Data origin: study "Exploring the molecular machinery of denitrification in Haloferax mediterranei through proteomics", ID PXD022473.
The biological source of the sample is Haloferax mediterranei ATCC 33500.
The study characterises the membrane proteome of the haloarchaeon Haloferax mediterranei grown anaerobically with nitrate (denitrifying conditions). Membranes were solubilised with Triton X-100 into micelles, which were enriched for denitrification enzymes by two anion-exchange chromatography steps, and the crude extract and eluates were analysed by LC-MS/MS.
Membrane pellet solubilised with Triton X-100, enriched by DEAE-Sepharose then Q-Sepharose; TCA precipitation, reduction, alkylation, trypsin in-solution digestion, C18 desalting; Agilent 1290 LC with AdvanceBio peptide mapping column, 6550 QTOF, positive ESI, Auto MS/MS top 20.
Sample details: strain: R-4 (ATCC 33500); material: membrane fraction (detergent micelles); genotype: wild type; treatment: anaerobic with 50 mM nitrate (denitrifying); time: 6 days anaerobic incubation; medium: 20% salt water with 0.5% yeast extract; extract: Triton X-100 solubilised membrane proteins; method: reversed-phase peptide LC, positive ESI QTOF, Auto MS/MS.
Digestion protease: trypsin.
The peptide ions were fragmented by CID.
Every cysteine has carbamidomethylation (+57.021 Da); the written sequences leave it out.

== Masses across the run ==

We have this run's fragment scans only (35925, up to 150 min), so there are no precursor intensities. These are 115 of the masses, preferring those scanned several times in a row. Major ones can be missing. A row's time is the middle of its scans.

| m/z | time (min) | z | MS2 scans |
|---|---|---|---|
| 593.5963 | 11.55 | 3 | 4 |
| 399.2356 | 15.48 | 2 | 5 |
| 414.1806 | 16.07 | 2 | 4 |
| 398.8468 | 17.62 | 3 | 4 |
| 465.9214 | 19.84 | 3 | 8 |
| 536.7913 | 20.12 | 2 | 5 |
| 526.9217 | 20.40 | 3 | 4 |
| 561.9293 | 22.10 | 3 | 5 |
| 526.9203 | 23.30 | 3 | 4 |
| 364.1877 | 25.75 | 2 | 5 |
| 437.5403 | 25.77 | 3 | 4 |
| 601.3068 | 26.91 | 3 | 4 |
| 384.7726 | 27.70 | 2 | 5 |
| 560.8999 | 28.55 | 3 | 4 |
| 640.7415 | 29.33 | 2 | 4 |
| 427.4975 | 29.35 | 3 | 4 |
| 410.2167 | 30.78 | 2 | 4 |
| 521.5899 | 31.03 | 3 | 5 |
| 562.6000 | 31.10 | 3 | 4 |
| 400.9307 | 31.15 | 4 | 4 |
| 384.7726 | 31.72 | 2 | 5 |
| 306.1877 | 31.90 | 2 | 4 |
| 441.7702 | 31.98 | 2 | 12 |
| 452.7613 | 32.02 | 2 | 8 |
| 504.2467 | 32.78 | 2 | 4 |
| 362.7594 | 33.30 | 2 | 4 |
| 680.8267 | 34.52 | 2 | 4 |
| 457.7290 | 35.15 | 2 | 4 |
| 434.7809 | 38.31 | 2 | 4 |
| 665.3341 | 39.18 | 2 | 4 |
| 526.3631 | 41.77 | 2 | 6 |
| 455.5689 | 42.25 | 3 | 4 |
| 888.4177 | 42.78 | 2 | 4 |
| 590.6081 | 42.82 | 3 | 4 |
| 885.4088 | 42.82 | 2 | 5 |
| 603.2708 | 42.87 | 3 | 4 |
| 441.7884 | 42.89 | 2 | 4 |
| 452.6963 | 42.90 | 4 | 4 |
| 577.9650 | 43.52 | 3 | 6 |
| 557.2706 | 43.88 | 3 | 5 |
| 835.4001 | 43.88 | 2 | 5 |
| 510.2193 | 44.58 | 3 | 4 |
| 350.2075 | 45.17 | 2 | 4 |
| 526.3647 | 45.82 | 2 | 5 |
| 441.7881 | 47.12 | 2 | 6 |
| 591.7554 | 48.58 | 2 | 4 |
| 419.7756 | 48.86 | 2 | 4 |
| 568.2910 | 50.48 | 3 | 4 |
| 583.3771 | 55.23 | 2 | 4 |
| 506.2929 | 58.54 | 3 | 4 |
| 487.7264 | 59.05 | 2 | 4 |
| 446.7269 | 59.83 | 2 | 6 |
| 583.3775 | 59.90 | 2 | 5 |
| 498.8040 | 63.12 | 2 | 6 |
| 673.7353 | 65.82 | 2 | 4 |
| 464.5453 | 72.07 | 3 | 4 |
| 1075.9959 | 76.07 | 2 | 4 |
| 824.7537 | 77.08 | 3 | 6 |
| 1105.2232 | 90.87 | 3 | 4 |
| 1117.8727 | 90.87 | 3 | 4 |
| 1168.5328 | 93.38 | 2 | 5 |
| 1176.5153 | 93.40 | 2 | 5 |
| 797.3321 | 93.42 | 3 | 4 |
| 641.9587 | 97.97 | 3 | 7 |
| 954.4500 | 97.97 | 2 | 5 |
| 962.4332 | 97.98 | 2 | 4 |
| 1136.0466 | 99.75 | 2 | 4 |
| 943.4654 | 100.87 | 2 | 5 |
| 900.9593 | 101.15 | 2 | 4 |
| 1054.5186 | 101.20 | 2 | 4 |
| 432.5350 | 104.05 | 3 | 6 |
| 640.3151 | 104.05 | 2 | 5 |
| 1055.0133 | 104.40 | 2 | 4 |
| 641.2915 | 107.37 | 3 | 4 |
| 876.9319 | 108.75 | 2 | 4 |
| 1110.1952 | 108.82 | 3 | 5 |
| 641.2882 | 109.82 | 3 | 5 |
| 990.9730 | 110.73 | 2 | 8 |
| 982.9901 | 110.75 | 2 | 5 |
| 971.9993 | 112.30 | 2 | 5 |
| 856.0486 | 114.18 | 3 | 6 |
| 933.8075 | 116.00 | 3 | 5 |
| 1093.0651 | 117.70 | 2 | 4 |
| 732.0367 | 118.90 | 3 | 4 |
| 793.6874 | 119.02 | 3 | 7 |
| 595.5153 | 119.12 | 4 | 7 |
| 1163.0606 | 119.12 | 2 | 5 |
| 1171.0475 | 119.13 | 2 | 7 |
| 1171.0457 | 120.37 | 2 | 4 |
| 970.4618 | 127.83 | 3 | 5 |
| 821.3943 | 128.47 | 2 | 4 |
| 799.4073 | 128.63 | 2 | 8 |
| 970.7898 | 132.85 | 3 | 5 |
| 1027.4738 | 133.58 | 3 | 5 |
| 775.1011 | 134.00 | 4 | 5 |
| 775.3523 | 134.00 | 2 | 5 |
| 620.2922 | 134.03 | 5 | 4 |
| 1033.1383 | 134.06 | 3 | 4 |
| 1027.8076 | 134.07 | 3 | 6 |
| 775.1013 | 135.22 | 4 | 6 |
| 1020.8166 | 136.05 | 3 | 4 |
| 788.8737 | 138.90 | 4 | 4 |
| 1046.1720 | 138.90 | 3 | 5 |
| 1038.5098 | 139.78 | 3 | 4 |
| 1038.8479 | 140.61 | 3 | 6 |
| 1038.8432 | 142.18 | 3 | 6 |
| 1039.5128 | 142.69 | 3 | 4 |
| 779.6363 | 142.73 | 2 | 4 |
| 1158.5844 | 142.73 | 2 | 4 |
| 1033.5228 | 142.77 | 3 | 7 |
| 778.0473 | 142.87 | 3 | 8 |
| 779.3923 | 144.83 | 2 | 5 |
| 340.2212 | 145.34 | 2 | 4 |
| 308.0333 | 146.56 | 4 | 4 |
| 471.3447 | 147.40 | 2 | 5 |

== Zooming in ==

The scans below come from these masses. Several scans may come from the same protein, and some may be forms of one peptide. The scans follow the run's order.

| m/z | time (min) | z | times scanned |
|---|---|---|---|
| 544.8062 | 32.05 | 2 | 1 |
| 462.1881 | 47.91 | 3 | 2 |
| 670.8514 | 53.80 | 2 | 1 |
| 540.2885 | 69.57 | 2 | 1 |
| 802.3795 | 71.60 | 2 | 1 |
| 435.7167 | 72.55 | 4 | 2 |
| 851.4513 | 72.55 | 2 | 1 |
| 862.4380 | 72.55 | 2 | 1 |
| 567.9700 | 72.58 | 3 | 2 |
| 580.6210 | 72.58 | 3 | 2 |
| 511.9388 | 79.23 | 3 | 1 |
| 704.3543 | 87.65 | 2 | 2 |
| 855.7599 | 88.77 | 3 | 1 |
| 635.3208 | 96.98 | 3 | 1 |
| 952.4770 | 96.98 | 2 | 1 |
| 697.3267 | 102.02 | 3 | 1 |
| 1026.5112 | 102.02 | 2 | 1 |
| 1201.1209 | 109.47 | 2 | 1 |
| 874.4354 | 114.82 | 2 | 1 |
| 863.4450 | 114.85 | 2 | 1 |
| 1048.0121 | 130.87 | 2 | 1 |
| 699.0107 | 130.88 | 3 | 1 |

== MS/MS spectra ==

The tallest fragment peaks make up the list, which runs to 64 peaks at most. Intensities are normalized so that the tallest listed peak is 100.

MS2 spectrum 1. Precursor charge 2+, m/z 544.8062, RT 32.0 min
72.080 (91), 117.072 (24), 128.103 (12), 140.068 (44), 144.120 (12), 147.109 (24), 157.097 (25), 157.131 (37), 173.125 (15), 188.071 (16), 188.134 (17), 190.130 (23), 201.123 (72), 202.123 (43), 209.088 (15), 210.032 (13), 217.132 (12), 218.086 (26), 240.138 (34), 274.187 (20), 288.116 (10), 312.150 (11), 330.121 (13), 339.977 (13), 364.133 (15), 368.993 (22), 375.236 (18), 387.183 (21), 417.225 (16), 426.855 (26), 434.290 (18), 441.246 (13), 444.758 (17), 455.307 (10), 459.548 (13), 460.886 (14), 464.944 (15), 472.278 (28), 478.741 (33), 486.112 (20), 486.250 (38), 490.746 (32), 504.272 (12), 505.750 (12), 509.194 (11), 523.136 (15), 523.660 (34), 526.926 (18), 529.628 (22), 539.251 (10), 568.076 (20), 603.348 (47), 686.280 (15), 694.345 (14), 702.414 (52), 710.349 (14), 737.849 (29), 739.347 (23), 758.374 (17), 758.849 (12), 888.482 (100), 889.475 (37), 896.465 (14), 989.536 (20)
Best candidate: VTGEVVETVR
Est. probability: 90%
Protein: Uncharacterized protein (HFX_2044, I3R676)
Peak labels: y2 = 274.187, y3 = 375.236, y4 = 504.272, y5 = 603.348, y6 = 702.414, y8 = 888.482, y9 = 989.536, b2 = 201.123, b4 = 387.183, b5 = 486.250, b3-H2O = 240.138, b9-H2O = 896.465, a2 = 173.125, int. TGE = 288.116, V immonium = 72.080

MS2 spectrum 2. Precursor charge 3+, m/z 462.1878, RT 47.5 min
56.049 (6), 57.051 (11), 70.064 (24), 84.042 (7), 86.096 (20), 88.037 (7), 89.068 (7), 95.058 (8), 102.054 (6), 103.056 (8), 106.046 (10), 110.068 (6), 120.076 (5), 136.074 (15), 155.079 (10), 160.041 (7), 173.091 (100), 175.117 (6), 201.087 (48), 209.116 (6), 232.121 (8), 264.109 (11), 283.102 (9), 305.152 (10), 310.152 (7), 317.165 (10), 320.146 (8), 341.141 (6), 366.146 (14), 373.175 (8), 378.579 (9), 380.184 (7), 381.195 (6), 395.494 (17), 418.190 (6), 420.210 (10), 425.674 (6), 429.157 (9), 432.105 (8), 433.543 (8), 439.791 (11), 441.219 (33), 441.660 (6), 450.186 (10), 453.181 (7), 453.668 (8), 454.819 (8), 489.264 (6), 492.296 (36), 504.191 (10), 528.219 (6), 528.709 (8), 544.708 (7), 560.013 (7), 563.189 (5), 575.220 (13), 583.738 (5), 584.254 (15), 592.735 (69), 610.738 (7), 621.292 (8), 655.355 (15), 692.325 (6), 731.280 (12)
Best candidate: no peptide assigned

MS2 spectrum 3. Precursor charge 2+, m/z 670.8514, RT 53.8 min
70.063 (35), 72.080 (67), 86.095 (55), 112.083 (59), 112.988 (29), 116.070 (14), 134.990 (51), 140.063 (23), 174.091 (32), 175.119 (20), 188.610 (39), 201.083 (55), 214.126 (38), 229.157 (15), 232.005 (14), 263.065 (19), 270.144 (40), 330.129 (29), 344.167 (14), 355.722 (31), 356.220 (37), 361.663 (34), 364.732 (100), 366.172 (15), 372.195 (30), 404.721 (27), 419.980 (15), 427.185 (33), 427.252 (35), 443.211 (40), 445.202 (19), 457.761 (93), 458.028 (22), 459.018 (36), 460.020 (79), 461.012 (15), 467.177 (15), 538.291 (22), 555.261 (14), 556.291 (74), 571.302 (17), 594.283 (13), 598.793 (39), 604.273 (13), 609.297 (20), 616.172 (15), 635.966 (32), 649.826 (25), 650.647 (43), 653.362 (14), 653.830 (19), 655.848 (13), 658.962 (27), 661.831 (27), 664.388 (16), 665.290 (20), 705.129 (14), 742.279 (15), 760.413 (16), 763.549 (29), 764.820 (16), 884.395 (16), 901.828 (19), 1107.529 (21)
Best candidate: not identified

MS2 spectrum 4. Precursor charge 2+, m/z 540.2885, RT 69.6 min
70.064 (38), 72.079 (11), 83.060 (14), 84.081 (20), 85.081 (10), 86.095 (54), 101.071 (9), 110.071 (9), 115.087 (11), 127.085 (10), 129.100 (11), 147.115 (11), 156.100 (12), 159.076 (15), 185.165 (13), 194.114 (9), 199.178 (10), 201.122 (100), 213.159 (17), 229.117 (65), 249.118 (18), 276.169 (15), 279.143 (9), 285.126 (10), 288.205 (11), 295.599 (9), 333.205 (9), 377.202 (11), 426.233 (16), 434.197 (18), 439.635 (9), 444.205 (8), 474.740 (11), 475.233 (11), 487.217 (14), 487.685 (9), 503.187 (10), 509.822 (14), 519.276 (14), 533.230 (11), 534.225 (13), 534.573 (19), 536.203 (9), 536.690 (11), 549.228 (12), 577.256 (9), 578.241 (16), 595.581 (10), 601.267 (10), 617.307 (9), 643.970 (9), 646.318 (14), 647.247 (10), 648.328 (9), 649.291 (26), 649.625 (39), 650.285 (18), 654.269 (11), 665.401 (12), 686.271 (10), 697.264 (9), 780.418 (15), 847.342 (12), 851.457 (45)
Best candidate: DIADYLITR
Est. probability: 98%
Protein: Phosphoesterase (idsA, I3R852)
Peak labels: y2 = 276.169, y5 = 665.401, y5++ = 333.205, y6 = 780.418, y7 = 851.457, y7++ = 426.233, b2 = 229.117, b5 = 578.241, a2 = 201.122, L/I immonium = 86.095

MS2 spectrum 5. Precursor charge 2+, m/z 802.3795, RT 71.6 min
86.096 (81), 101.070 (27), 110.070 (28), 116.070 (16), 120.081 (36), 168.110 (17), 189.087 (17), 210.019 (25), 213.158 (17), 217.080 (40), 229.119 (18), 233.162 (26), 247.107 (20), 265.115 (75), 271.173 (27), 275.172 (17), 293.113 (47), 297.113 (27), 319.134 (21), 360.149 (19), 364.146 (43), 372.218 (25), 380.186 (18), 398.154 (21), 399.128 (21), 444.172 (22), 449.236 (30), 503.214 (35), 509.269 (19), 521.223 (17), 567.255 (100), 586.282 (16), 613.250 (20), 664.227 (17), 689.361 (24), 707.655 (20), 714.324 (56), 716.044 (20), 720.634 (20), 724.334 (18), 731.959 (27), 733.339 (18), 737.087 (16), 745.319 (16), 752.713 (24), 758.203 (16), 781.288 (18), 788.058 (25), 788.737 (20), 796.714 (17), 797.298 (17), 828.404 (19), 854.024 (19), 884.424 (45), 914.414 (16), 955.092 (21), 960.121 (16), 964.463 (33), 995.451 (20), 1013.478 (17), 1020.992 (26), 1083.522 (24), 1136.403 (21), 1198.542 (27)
Best candidate: EYLDAQGLFGEQHP
Est. probability: 99%
Protein: Aconitate hydratase (acnA, I3R1X8)
Peak labels: y1 = 116.070, y5 = 567.255, y6 = 714.324, y8 = 884.424, y10 = 1083.522, y11 = 1198.542, b2 = 293.113, b4 = 521.223, y9-NH3 = 995.451, b4-H2O = 503.214, a2 = 265.115, L/I immonium = 86.096, Q immonium = 101.070, H immonium = 110.070, F immonium = 120.081

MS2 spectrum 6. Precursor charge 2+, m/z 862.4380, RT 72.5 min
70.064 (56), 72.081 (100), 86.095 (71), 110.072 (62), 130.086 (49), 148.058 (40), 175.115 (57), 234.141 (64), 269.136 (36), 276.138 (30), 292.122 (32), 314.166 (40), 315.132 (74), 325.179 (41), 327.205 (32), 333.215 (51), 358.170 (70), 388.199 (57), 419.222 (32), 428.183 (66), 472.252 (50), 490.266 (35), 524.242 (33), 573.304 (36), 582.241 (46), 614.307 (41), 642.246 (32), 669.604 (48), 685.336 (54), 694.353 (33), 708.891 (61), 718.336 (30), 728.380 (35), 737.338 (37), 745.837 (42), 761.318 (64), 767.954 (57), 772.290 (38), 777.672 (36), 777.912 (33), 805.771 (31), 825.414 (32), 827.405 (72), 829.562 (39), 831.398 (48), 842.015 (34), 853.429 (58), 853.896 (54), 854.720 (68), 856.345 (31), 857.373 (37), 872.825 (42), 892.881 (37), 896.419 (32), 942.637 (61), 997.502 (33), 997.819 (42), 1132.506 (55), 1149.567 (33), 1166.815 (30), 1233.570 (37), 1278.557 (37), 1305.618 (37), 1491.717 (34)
Best candidate: unassigned

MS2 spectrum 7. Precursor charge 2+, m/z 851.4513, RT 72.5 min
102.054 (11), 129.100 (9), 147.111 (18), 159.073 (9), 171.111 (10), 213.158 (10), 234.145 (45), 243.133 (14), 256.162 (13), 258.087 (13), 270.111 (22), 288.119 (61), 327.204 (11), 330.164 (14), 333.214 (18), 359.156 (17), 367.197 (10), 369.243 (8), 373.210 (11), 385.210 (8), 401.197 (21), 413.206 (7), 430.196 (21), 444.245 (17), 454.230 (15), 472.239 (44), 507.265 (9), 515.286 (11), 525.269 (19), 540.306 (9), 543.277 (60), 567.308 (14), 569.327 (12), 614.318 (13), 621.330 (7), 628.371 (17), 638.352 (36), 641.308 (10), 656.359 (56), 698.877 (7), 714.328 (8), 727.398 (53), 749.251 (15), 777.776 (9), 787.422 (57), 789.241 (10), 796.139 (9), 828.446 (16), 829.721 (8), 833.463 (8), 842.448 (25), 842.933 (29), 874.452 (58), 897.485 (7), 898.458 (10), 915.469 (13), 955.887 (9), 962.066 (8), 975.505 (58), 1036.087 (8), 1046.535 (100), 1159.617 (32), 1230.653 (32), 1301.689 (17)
Best candidate: ASEIAALATSPDELVSK
Est. probability: 99%
Protein: A-type ATP synthase subunit C (atpC, I3R1C9)
Peak labels: y1 = 147.111, y2 = 234.145, y3 = 333.214, y7 = 787.422, y8 = 874.452, y9 = 975.505, y10 = 1046.535, y11 = 1159.617, y12 = 1230.653, y13 = 1301.689, b3 = 288.119, b4 = 401.197, b5 = 472.239, b6 = 543.277, b7 = 656.359, b8 = 727.398, b9 = 828.446, b10 = 915.469, b3-H2O = 270.111, b5-H2O = 454.230, b6-H2O = 525.269, b7-H2O = 638.352, a4 = 373.210, a5 = 444.245, parent-H2O++ = 842.448, parent-NH3++ = 842.933, int. LV = 213.158, int. EI = 243.133, int. AALA = 327.204, int. SEI = 330.164, int. EIAA = 385.210, int. PDELVS = 641.308, E immonium = 102.054

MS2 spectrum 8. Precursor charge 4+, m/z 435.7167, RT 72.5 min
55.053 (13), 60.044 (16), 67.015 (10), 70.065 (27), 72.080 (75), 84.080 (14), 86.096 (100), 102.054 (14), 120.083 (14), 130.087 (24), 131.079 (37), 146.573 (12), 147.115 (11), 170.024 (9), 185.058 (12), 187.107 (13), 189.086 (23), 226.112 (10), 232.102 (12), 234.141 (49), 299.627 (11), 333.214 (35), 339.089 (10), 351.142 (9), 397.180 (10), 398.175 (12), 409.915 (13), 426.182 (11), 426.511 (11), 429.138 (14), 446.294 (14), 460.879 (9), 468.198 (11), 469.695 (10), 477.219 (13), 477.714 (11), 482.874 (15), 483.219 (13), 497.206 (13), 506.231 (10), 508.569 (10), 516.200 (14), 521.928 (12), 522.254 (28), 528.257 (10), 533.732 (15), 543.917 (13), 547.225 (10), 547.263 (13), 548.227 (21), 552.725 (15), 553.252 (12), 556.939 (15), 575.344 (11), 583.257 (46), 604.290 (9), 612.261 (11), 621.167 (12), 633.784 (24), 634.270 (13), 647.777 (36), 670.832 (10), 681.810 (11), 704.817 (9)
Best candidate: ASEIAALATSPDELVSK, carrying a calcium ion in place of two protons (+37.947 Da) at an undetermined site
Est. probability: 30%
Protein: A-type ATP synthase subunit C (atpC, I3R1C9), if the peptide is right
Peak labels: y1 = 147.115, y2 = 234.141, y3 = 333.214, y4 = 446.294, y5 = 575.344, y1-NH3 = 130.087, y10-H2O++ = 533.732, a2 = 131.079, S immonium = 60.044, P immonium = 70.065, V immonium = 72.080, K-NH3 immonium = 84.080, L/I immonium = 86.096, E immonium = 102.054

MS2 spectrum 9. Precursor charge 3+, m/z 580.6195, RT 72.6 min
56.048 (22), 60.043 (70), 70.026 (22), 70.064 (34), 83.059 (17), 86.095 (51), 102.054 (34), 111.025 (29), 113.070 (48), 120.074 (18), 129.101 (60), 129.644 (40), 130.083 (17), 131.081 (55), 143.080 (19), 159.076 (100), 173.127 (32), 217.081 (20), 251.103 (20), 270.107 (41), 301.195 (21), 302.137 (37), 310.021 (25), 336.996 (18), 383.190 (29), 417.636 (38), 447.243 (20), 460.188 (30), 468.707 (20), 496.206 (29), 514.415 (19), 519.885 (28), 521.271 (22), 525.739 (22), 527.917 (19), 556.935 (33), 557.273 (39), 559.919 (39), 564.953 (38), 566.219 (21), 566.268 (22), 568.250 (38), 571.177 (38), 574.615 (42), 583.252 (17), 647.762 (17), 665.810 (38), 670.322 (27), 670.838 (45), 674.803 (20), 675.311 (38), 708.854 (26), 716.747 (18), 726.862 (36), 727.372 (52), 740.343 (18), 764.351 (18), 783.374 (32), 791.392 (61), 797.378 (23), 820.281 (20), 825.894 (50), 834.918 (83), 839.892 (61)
Best candidate: ASEIAALATSPDELVSK, carrying a calcium ion in place of two protons (+37.947 Da) at an undetermined site
Est. probability: 35%
Protein: A-type ATP synthase subunit C (atpC, I3R1C9), if the peptide is right
Peak labels: y13++ = 670.322, y14++ = 726.862, y15++ = 791.392, y16+++ = 556.935, b2 = 159.076, y1-H2O = 129.101, y16-H2O++ = 825.894, b3-H2O = 270.107, b4-H2O = 383.190, a2 = 131.081, parent-H2O+++ = 574.615, S immonium = 60.043, P immonium = 70.064, L/I immonium = 86.095, E immonium = 102.054, y16+++ M+1 = 557.273

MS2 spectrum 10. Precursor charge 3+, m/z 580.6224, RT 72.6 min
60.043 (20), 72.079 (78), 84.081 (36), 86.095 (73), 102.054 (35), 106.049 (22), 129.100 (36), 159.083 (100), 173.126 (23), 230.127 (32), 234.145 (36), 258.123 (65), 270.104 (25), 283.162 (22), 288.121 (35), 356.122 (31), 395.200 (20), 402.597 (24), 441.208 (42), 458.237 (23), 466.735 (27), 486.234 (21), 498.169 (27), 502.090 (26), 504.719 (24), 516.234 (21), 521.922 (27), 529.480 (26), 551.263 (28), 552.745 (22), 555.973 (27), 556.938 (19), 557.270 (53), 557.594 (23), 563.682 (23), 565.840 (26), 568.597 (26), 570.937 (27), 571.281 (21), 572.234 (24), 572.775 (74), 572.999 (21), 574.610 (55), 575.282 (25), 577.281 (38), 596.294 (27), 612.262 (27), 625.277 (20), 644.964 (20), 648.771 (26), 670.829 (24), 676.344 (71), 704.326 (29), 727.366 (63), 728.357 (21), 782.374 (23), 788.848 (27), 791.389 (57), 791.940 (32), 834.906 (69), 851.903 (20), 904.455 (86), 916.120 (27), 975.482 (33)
Best candidate: unassigned

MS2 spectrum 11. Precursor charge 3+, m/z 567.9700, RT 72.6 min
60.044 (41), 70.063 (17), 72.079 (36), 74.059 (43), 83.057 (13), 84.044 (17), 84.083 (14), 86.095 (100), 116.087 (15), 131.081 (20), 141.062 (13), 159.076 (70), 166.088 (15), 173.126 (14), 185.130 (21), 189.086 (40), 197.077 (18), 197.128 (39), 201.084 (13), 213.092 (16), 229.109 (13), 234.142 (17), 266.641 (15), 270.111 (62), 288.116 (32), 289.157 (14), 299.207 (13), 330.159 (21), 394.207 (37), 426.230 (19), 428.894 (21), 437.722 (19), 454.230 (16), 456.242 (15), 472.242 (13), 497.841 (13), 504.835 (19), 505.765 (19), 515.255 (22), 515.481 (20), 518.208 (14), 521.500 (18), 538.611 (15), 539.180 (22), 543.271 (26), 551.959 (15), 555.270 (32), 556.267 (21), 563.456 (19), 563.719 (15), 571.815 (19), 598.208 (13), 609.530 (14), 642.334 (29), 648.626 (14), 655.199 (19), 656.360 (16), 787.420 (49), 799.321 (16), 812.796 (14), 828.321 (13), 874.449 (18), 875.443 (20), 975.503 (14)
Same neutral mass as scan 7, at another charge and at about the same time. The peaks in common include that scan's b3, b5, b6, b7, y2, y7, y8 and y9.
Best candidate: ASEIAALATSPDELVSK
Est. probability: 99%
Protein: A-type ATP synthase subunit C (atpC, I3R1C9)
Peak labels: y1++ = 74.059, y2 = 234.142, y7 = 787.420, y7++ = 394.207, y8 = 874.449, y8++ = 437.722, y9 = 975.503, b2 = 159.076, b3 = 288.116, b5 = 472.242, b6 = 543.271, b7 = 656.360, y10-NH3++ = 515.255, y13-H2O++ = 642.334, b3-H2O = 270.111, b5-H2O = 454.230, a2 = 131.081, int. TS = 189.086, S immonium = 60.044, P immonium = 70.063, V immonium = 72.079, E-H2O immonium = 84.044, L/I immonium = 86.095

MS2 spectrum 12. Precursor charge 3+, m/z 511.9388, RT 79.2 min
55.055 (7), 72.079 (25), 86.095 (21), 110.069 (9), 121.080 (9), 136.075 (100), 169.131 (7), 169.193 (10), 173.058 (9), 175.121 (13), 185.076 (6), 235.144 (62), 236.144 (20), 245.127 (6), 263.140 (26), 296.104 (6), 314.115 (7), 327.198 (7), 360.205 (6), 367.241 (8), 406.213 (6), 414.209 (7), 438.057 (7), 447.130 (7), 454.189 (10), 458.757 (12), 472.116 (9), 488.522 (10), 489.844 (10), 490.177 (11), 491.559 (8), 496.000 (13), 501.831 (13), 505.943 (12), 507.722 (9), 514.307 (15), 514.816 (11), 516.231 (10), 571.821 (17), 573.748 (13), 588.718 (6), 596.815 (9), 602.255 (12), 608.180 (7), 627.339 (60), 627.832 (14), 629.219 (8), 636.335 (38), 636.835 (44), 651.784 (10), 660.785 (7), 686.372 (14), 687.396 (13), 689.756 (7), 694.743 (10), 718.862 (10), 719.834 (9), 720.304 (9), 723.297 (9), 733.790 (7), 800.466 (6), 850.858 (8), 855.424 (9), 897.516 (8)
Best candidate: YVEN(+0.98)GGILHYVLR
Est. probability: 99%
Protein: Aconitate hydratase (acnA, I3R1X8)
Peak labels: y1 = 175.121, y5 = 687.396, y9++ = 514.307, y10++ = 571.821, b2 = 263.140, y11-H2O++ = 627.339, y11-NH3++ = 627.832, b2-H2O = 245.127, a2 = 235.144, parent-H2O+++ = 505.943, int. N(+0.98)G = 173.058, V immonium = 72.079, L/I immonium = 86.095, Y immonium = 136.075

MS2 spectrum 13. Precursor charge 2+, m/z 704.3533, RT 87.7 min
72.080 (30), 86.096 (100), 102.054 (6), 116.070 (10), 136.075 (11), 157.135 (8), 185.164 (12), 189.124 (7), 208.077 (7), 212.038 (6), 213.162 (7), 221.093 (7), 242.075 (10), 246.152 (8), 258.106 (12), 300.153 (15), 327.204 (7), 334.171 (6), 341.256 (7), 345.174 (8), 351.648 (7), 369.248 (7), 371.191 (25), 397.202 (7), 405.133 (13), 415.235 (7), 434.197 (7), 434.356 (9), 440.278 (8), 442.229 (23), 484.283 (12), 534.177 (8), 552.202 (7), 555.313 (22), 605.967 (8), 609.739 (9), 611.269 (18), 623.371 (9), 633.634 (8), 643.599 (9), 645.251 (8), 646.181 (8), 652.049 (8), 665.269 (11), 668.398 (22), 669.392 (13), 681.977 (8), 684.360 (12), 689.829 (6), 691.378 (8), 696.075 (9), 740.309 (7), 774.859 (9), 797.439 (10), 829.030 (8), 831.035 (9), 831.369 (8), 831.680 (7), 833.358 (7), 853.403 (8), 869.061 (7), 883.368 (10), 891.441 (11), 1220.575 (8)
Best candidate: ALDAALLEYGDSLG
Est. probability: 99%
Protein: A-type ATP synthase subunit C (atpC, I3R1C9)
Peak labels: y2 = 189.124, y6 = 611.269, y7 = 740.309, y8 = 853.403, b3 = 300.153, b4 = 371.191, b5 = 442.229, b6 = 555.313, b7 = 668.398, b8 = 797.439, a2 = 157.135, int. DAA = 258.106, int. AALL = 369.248, L/I immonium = 86.096, E immonium = 102.054, Y immonium = 136.075

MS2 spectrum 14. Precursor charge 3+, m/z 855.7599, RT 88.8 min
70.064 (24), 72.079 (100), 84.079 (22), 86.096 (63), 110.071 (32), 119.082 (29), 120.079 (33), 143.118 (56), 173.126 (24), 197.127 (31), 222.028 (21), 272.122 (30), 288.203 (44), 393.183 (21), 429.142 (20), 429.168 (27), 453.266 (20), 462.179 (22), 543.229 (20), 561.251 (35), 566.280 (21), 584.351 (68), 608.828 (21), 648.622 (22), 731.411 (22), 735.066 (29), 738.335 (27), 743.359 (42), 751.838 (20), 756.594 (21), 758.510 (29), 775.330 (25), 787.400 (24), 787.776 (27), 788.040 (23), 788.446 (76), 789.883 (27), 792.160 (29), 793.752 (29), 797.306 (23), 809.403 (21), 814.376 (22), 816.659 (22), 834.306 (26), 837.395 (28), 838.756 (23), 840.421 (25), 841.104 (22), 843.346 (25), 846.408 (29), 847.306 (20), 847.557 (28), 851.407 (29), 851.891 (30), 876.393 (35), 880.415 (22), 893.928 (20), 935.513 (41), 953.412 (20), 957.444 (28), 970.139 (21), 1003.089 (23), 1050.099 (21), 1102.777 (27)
Best candidate: TGSDTVTVDVGVEANGGAFGFGPAAIR
Est. probability: 90%
Protein: Halocyanin (petE, I3R6L5)
Peak labels: y2 = 288.203, y6 = 584.351, y7 = 731.411, y8 = 788.446, y9 = 935.513, b5 = 462.179, b6 = 561.251, b9 = 876.393, y17-NH3++ = 787.400, b8-H2O = 743.359, b10-H2O = 957.444, int. DVG = 272.122, P immonium = 70.064, V immonium = 72.079, L/I immonium = 86.096, F immonium = 120.079

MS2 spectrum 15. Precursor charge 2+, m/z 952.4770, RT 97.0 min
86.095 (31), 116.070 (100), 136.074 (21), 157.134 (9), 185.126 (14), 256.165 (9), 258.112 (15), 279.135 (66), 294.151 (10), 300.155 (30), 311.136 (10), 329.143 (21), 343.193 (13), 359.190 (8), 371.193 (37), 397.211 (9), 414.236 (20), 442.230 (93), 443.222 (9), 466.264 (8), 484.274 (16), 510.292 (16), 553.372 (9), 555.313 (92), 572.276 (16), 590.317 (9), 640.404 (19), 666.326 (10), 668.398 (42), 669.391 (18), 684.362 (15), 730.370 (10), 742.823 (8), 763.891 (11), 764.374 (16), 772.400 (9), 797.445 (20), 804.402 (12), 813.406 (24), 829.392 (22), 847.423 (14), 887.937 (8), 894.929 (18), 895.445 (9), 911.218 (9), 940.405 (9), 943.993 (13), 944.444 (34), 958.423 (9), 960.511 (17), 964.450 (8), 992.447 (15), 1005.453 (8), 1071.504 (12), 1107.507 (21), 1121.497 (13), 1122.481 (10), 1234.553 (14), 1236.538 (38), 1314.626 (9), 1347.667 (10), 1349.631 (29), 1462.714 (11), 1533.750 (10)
Against scan 13, the neutral mass is about 496.25 Da heavier. The peaks in common include that scan's b3, b4, b5, b6, b7 and b8. Shifted by that mass: that scan's y6 to 1107.507 (y10 here), y7 to 1236.538 (y11 here), y8 to 1349.631 (y12 here).
Best candidate: ALDAALLEYGDSLGHVYP
Est. probability: 99%
Protein: A-type ATP synthase subunit C (atpC, I3R1C9)
Peak labels: y1 = 116.070, y2 = 279.135, y5 = 572.276, y7 = 772.400, y9 = 944.444, y10 = 1107.507, y11 = 1236.538, y12 = 1349.631, y13 = 1462.714, y14 = 1533.750, b2 = 185.126, b3 = 300.155, b4 = 371.193, b5 = 442.230, b6 = 555.313, b7 = 668.398, b8 = 797.445, b9 = 960.511, b15++ = 763.891, b16++ = 813.406, b17++ = 894.929, y12-H2O++ = 666.326, b16-H2O++ = 804.402, a2 = 157.134, a5 = 414.236, a7 = 640.404, int. AAL = 256.165, L/I immonium = 86.095, Y immonium = 136.074

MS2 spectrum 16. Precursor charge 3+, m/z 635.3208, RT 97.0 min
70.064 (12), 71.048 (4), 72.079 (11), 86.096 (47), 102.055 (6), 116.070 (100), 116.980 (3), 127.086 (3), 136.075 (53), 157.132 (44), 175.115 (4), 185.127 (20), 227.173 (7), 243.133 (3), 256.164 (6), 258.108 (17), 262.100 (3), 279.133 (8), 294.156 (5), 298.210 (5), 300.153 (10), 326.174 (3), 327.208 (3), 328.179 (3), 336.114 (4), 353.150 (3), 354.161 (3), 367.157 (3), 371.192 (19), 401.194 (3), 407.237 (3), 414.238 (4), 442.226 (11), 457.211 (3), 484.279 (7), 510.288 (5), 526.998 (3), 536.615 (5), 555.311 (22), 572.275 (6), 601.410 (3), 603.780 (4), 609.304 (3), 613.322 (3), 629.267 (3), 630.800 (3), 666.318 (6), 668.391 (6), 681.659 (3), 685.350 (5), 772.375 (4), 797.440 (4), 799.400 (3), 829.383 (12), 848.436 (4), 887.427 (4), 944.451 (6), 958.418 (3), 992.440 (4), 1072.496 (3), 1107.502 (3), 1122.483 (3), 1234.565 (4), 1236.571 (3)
The same neutral mass as scan 15, in a different charge state and at about the same time. The peaks in common include scan 15's b6, b7, b8, y1, y2, y5, y9 and y10.
Best candidate: ALDAALLEYGDSLGHVYP
Est. probability: 99%
Protein: A-type ATP synthase subunit C (atpC, I3R1C9)
Peak labels: y1 = 116.070, y2 = 279.133, y5 = 572.275, y8 = 887.427, y9 = 944.451, y10 = 1107.502, y11 = 1236.571, b2 = 185.127, b3 = 300.153, b4 = 371.192, b5 = 442.226, b6 = 555.311, b7 = 668.391, b8 = 797.440, y12-H2O++ = 666.318, a2 = 157.132, int. LL = 227.173, int. LE = 243.133, int. AAL = 256.164, int. DAA = 258.108, int. GHV = 294.156, int. ALL = 298.210, int. LGHV = 407.237, P immonium = 70.064, V immonium = 72.079, L/I immonium = 86.096, E immonium = 102.055, Y immonium = 136.075

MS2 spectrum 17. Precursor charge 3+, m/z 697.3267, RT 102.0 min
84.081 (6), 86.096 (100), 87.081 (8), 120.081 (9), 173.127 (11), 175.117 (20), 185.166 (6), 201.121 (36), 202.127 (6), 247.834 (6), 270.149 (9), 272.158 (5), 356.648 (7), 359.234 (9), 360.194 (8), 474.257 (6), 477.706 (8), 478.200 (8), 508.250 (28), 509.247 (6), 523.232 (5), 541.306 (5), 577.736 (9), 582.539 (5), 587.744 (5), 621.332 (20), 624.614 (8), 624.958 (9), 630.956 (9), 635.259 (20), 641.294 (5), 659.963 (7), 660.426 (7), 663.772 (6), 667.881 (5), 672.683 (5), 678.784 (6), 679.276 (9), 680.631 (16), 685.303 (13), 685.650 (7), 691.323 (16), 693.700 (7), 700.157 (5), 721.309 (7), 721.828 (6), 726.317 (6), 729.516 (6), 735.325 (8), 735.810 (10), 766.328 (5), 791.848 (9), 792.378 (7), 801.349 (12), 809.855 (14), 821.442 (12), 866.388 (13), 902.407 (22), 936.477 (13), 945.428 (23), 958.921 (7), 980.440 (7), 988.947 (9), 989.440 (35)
Best candidate: LSSALSDLEEADSLIGFER and a calcium ion in place of two protons (+37.947 Da), position not fixed by the fragments
Est. probability: 90%
Protein: A-type ATP synthase subunit C (atpC, I3R1C9)
Peak labels: y1 = 175.117, y4 = 508.250, y5 = 621.332, y7 = 821.442, y8 = 936.477, y13++ = 766.328, y14++ = 809.855, y15++ = 866.388, y17++ = 945.428, y18++ = 988.947, b2 = 201.121, y14-NH3++ = 801.349, y18-NH3++ = 980.440, b3-H2O = 270.149, b6-H2O = 541.306, a2 = 173.127, parent-H2O+++ = 691.323, int. SAL = 272.158, L/I immonium = 86.096, F immonium = 120.081, b2 M+1 = 202.127

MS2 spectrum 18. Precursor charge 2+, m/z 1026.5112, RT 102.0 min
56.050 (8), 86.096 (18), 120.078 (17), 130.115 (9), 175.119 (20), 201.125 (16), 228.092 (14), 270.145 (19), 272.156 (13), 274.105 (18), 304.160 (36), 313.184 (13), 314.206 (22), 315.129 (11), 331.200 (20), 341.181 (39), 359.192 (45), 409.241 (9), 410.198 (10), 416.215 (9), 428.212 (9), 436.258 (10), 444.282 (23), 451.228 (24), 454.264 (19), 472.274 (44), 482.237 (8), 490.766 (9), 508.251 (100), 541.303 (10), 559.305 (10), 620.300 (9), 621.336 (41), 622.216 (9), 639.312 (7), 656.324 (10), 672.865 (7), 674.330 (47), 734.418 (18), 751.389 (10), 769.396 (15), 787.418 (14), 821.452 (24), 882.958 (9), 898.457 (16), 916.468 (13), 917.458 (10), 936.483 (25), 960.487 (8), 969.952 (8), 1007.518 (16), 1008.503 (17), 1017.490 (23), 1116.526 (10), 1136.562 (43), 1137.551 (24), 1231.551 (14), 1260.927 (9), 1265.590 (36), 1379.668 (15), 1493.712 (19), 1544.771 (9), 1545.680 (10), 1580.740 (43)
Relative to scan 17, the neutral mass is about 37.95 Da lighter. Shared peaks include scan 17's b2, y1, y4, y5, y7 and y8. Moved by the same mass, divided by the ion's charge: scan 17's y18++ to 969.952.
Best candidate: LSSALSDLEEADSLIGFER
Est. probability: 99%
Protein: A-type ATP synthase subunit C (atpC, I3R1C9)
Peak labels: y1 = 175.119, y2 = 304.160, y3 = 451.228, y4 = 508.251, y5 = 621.336, y6 = 734.418, y7 = 821.452, y8 = 936.483, y9 = 1007.518, y10 = 1136.562, y11 = 1265.590, y13 = 1493.712, y14 = 1580.740, y18++ = 969.952, b2 = 201.125, b4 = 359.192, b5 = 472.274, b6 = 559.305, b7 = 674.330, b8 = 787.418, b9 = 916.468, b11 = 1116.526, b12 = 1231.551, b15 = 1544.771, y17-H2O++ = 917.458, b3-H2O = 270.145, b4-H2O = 341.181, b5-H2O = 454.264, b6-H2O = 541.303, b7-H2O = 656.324, b8-H2O = 769.396, b9-H2O = 898.457, a4 = 331.200, a5 = 444.282, parent-H2O++ = 1017.490, int. ADS = 274.105, int. SLI = 314.206, L/I immonium = 86.096

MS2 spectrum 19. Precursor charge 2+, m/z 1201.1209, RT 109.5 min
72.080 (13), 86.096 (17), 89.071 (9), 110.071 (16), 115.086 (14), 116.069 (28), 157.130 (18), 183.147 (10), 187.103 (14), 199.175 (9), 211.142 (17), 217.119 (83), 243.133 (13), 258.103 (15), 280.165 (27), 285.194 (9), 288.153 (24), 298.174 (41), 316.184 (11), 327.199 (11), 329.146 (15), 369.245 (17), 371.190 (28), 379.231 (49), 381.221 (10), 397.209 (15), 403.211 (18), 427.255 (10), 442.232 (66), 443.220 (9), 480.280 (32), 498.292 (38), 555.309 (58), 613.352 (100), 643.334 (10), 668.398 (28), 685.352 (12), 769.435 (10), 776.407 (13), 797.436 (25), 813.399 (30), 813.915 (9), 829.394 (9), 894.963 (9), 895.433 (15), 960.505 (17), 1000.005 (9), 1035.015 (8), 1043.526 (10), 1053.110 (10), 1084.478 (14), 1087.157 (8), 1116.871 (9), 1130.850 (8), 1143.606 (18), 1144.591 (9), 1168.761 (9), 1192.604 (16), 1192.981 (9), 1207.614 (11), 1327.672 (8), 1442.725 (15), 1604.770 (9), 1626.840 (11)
Against scan 16, the neutral mass is about 497.29 Da heavier. The peaks in common include scan 16's b4, b5, b6, b7, b8 and y1. Shifted by that mass: scan 16's y2 to 776.407 (y7 here), y10 to 1604.770 (y15 here).
Best candidate: ALDAALLEYGDSLGHVYPLSVTP
Est. probability: 99%
Protein: A-type ATP synthase subunit C (atpC, I3R1C9)
Peak labels: y1 = 116.069, y2 = 217.119, y3 = 316.184, y4 = 403.211, y6 = 613.352, y7 = 776.407, y15 = 1604.770, b4 = 371.190, b5 = 442.232, b6 = 555.309, b7 = 668.398, b8 = 797.436, b9 = 960.505, b16++ = 813.399, b19++ = 1000.005, b20++ = 1043.526, b22++ = 1143.606, y3-H2O = 298.174, y5-H2O = 498.292, a2 = 157.130, a8 = 769.435, parent-NH3++ = 1192.604, int. PL-CO = 183.147, int. PL = 211.142, int. LE = 243.133, int. SVT = 288.153, int. AALL = 369.245, int. ALLE = 427.255, V immonium = 72.080, L/I immonium = 86.096, H immonium = 110.071

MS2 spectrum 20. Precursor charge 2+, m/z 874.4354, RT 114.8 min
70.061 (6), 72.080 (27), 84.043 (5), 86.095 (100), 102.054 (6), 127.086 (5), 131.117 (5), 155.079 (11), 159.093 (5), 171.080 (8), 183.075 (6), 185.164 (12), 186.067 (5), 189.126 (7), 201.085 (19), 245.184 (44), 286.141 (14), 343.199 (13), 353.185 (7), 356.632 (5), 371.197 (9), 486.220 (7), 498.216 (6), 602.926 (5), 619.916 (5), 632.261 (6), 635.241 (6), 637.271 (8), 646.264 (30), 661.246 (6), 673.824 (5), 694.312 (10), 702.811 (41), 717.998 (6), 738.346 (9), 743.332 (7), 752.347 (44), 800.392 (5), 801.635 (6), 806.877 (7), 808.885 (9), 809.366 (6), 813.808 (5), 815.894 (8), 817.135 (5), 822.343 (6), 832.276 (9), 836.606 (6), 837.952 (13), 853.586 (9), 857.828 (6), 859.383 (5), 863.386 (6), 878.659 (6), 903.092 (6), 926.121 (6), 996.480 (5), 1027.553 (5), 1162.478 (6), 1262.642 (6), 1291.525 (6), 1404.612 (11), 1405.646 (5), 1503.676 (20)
Best candidate: EAGLDPDAIEEELVIL, carrying a sodium ion in place of a proton (+21.982 Da) at an undetermined site
Est. probability: 40%
Protein: A-type ATP synthase subunit C (atpC, I3R1C9), if the peptide is right
Peak labels: y2 = 245.184, y11 = 1262.642, b2 = 201.085, b4 = 371.197, b5 = 486.220, b11 = 1162.478, b12 = 1291.525, b13 = 1404.612, b14 = 1503.676, b2-H2O = 183.075, b4-H2O = 353.185, a1 = 102.054, a4 = 343.199, int. GLD = 286.141, V immonium = 72.080, E-H2O immonium = 84.043, L/I immonium = 86.095

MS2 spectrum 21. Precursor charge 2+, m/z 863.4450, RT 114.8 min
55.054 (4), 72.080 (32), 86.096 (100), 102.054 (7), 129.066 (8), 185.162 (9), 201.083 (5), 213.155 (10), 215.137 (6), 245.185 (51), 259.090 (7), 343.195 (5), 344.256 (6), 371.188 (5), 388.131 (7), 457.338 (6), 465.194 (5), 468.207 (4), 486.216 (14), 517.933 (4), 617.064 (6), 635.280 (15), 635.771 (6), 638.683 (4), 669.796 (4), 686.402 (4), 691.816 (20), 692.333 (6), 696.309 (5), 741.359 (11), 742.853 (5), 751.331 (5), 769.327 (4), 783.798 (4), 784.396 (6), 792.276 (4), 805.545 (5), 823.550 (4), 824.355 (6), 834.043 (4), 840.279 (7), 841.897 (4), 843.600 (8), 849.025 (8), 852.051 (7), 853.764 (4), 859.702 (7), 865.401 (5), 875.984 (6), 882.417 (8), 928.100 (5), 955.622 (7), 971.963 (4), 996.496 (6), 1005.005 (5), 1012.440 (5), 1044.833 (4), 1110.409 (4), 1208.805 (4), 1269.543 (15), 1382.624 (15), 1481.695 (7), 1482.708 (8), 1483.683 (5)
Best candidate: EAGLDPDAIEEELVIL
Est. probability: 90%
Protein: A-type ATP synthase subunit C (atpC, I3R1C9)
Peak labels: y2 = 245.185, y3 = 344.256, y4 = 457.338, b4 = 371.188, b5 = 486.216, b8 = 769.327, b9 = 882.417, b12 = 1269.543, b13 = 1382.624, b14 = 1481.695, b5-H2O = 468.207, b8-H2O = 751.331, a1 = 102.054, a4 = 343.195, int. AG = 129.066, int. EE = 259.090, int. EEE = 388.131, V immonium = 72.080, L/I immonium = 86.096, b14 M+1 = 1482.708

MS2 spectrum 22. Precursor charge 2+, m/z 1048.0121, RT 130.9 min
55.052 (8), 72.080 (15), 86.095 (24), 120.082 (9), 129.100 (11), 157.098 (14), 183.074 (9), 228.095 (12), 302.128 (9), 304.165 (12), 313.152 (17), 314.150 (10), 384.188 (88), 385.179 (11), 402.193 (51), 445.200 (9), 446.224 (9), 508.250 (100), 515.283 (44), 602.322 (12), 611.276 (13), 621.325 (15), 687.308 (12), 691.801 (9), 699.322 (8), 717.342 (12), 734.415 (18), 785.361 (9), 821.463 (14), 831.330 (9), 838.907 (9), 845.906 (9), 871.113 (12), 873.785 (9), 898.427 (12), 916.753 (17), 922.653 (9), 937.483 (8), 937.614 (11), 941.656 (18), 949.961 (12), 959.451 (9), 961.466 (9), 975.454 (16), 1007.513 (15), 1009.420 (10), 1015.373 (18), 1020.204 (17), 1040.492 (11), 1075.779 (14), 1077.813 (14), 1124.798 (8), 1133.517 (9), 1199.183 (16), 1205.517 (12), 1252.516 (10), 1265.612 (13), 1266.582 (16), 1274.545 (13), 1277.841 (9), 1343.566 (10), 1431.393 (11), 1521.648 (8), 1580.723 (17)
Compared with scan 18, the neutral mass is about 43.00 Da heavier. The peaks in common include scan 18's y2, y4, y5, y6, y7, y9, y11 and y14. Moved by the same mass: that scan's b4 to 402.193, b5 to 515.283, b7 to 717.342, b9 to 959.451.
Best candidate: (+43.01)-LSSALSDLEEADSLIGFER
Est. probability: 90%
Protein: A-type ATP synthase subunit C (atpC, I3R1C9)
Peak labels: y2 = 304.165, y4 = 508.250, y5 = 621.325, y6 = 734.415, y7 = 821.463, y9 = 1007.513, y11 = 1265.612, y14 = 1580.723, b1 = 157.098, b4 = 402.193, b5 = 515.283, b6 = 602.322, b7 = 717.342, b9 = 959.451, y15-NH3++ = 838.907, y18-NH3++ = 961.466, b3-H2O = 313.152, b4-H2O = 384.188, b7-H2O = 699.322, L/I immonium = 86.095, F immonium = 120.082

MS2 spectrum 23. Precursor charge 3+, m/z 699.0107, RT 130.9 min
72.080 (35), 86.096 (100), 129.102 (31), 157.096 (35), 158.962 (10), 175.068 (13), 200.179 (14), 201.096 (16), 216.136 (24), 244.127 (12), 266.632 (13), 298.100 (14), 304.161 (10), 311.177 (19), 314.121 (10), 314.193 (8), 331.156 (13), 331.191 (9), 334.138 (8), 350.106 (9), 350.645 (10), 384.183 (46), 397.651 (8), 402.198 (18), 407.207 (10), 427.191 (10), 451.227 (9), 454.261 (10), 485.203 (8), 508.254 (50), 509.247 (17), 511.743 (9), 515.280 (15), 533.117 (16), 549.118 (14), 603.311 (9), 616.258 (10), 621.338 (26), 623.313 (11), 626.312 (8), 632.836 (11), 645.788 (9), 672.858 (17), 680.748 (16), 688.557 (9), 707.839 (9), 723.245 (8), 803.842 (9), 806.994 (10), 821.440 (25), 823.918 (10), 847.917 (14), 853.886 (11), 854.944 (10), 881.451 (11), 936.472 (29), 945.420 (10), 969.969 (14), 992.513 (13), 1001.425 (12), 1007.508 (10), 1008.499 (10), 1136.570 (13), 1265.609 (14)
Same neutral mass as scan 22, at another charge and at about the same time. The peaks in common include scan 22's b1, b4, b5, y2, y4, y5, y9 and y11.
Best candidate: (+43.01)-LSSALSDLEEADSLIGFER
Est. probability: 90%
Protein: A-type ATP synthase subunit C (atpC, I3R1C9)
Peak labels: y2 = 304.161, y3 = 451.227, y4 = 508.254, y5 = 621.338, y5++ = 311.177, y7 = 821.440, y8 = 936.472, y9 = 1007.508, y10 = 1136.570, y11 = 1265.609, y18++ = 969.969, b1 = 157.096, b2 = 244.127, b3 = 331.156, b4 = 402.198, b5 = 515.280, b4-H2O = 384.183, a1 = 129.102, a2 = 216.136, int. GFE = 334.138, L/I immonium = 86.096

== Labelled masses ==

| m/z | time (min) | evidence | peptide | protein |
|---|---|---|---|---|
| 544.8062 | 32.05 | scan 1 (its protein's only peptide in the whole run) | VTGEVVETVR | Uncharacterized protein (I3R676) (rests on one peptide) |
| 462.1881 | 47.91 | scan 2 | unknown | - |
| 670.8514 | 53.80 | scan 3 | unknown | - |
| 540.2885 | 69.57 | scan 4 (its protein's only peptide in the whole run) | DIADYLITR | idsA (rests on one peptide) |
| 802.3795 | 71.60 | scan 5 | EYLDAQGLFGEQHP | acnA |
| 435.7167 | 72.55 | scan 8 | ASEIAALATSPDELVSK + a calcium ion in place of two protons (+37.947 Da) (site open) (only a guess) | atpC, if the peptide is right |
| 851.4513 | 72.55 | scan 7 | ASEIAALATSPDELVSK | atpC |
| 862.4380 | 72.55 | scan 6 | unknown | - |
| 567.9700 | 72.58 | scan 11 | ASEIAALATSPDELVSK | atpC |
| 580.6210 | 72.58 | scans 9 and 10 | ASEIAALATSPDELVSK plus a calcium ion in place of two protons (+37.947 Da), site not determined (only a guess) | atpC, if the peptide is right |
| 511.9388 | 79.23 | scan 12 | YVEN(+0.98)GGILHYVLR | acnA |
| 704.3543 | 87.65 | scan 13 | ALDAALLEYGDSLG | atpC |
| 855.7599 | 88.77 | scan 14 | TGSDTVTVDVGVEANGGAFGFGPAAIR | petE |
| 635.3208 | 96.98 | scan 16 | ALDAALLEYGDSLGHVYP | atpC |
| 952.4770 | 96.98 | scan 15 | ALDAALLEYGDSLGHVYP | atpC |
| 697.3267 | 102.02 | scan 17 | LSSALSDLEEADSLIGFER, carrying a calcium ion in place of two protons (+37.947 Da) at an undetermined site | atpC |
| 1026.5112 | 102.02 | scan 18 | LSSALSDLEEADSLIGFER | atpC |
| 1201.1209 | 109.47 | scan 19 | ALDAALLEYGDSLGHVYPLSVTP | atpC |
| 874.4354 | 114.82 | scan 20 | EAGLDPDAIEEELVIL with a sodium ion in place of a proton (+21.982 Da) (unlocalised) (only a guess) | atpC, if the peptide is right |
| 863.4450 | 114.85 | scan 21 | EAGLDPDAIEEELVIL | atpC |
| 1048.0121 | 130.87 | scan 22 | (+43.01)-LSSALSDLEEADSLIGFER | atpC |
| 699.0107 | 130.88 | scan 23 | (+43.01)-LSSALSDLEEADSLIGFER | atpC |

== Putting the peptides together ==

- Scans 5 and 12: 2 peptides of Aconitate hydratase (acnA, I3R1X8). These scans cover residues 342-355 and 908-920 of its 926 residues.
- Scans 7, 11, 13, 15, 16, 17, 18, 19, 21, 22 and 23: 6 peptides of A-type ATP synthase subunit C (atpC, I3R1C9). These scans cover residues 243-259, 269-310 and 333-348 of its 348 residues. Scans 8, 9 and 20 may belong here too.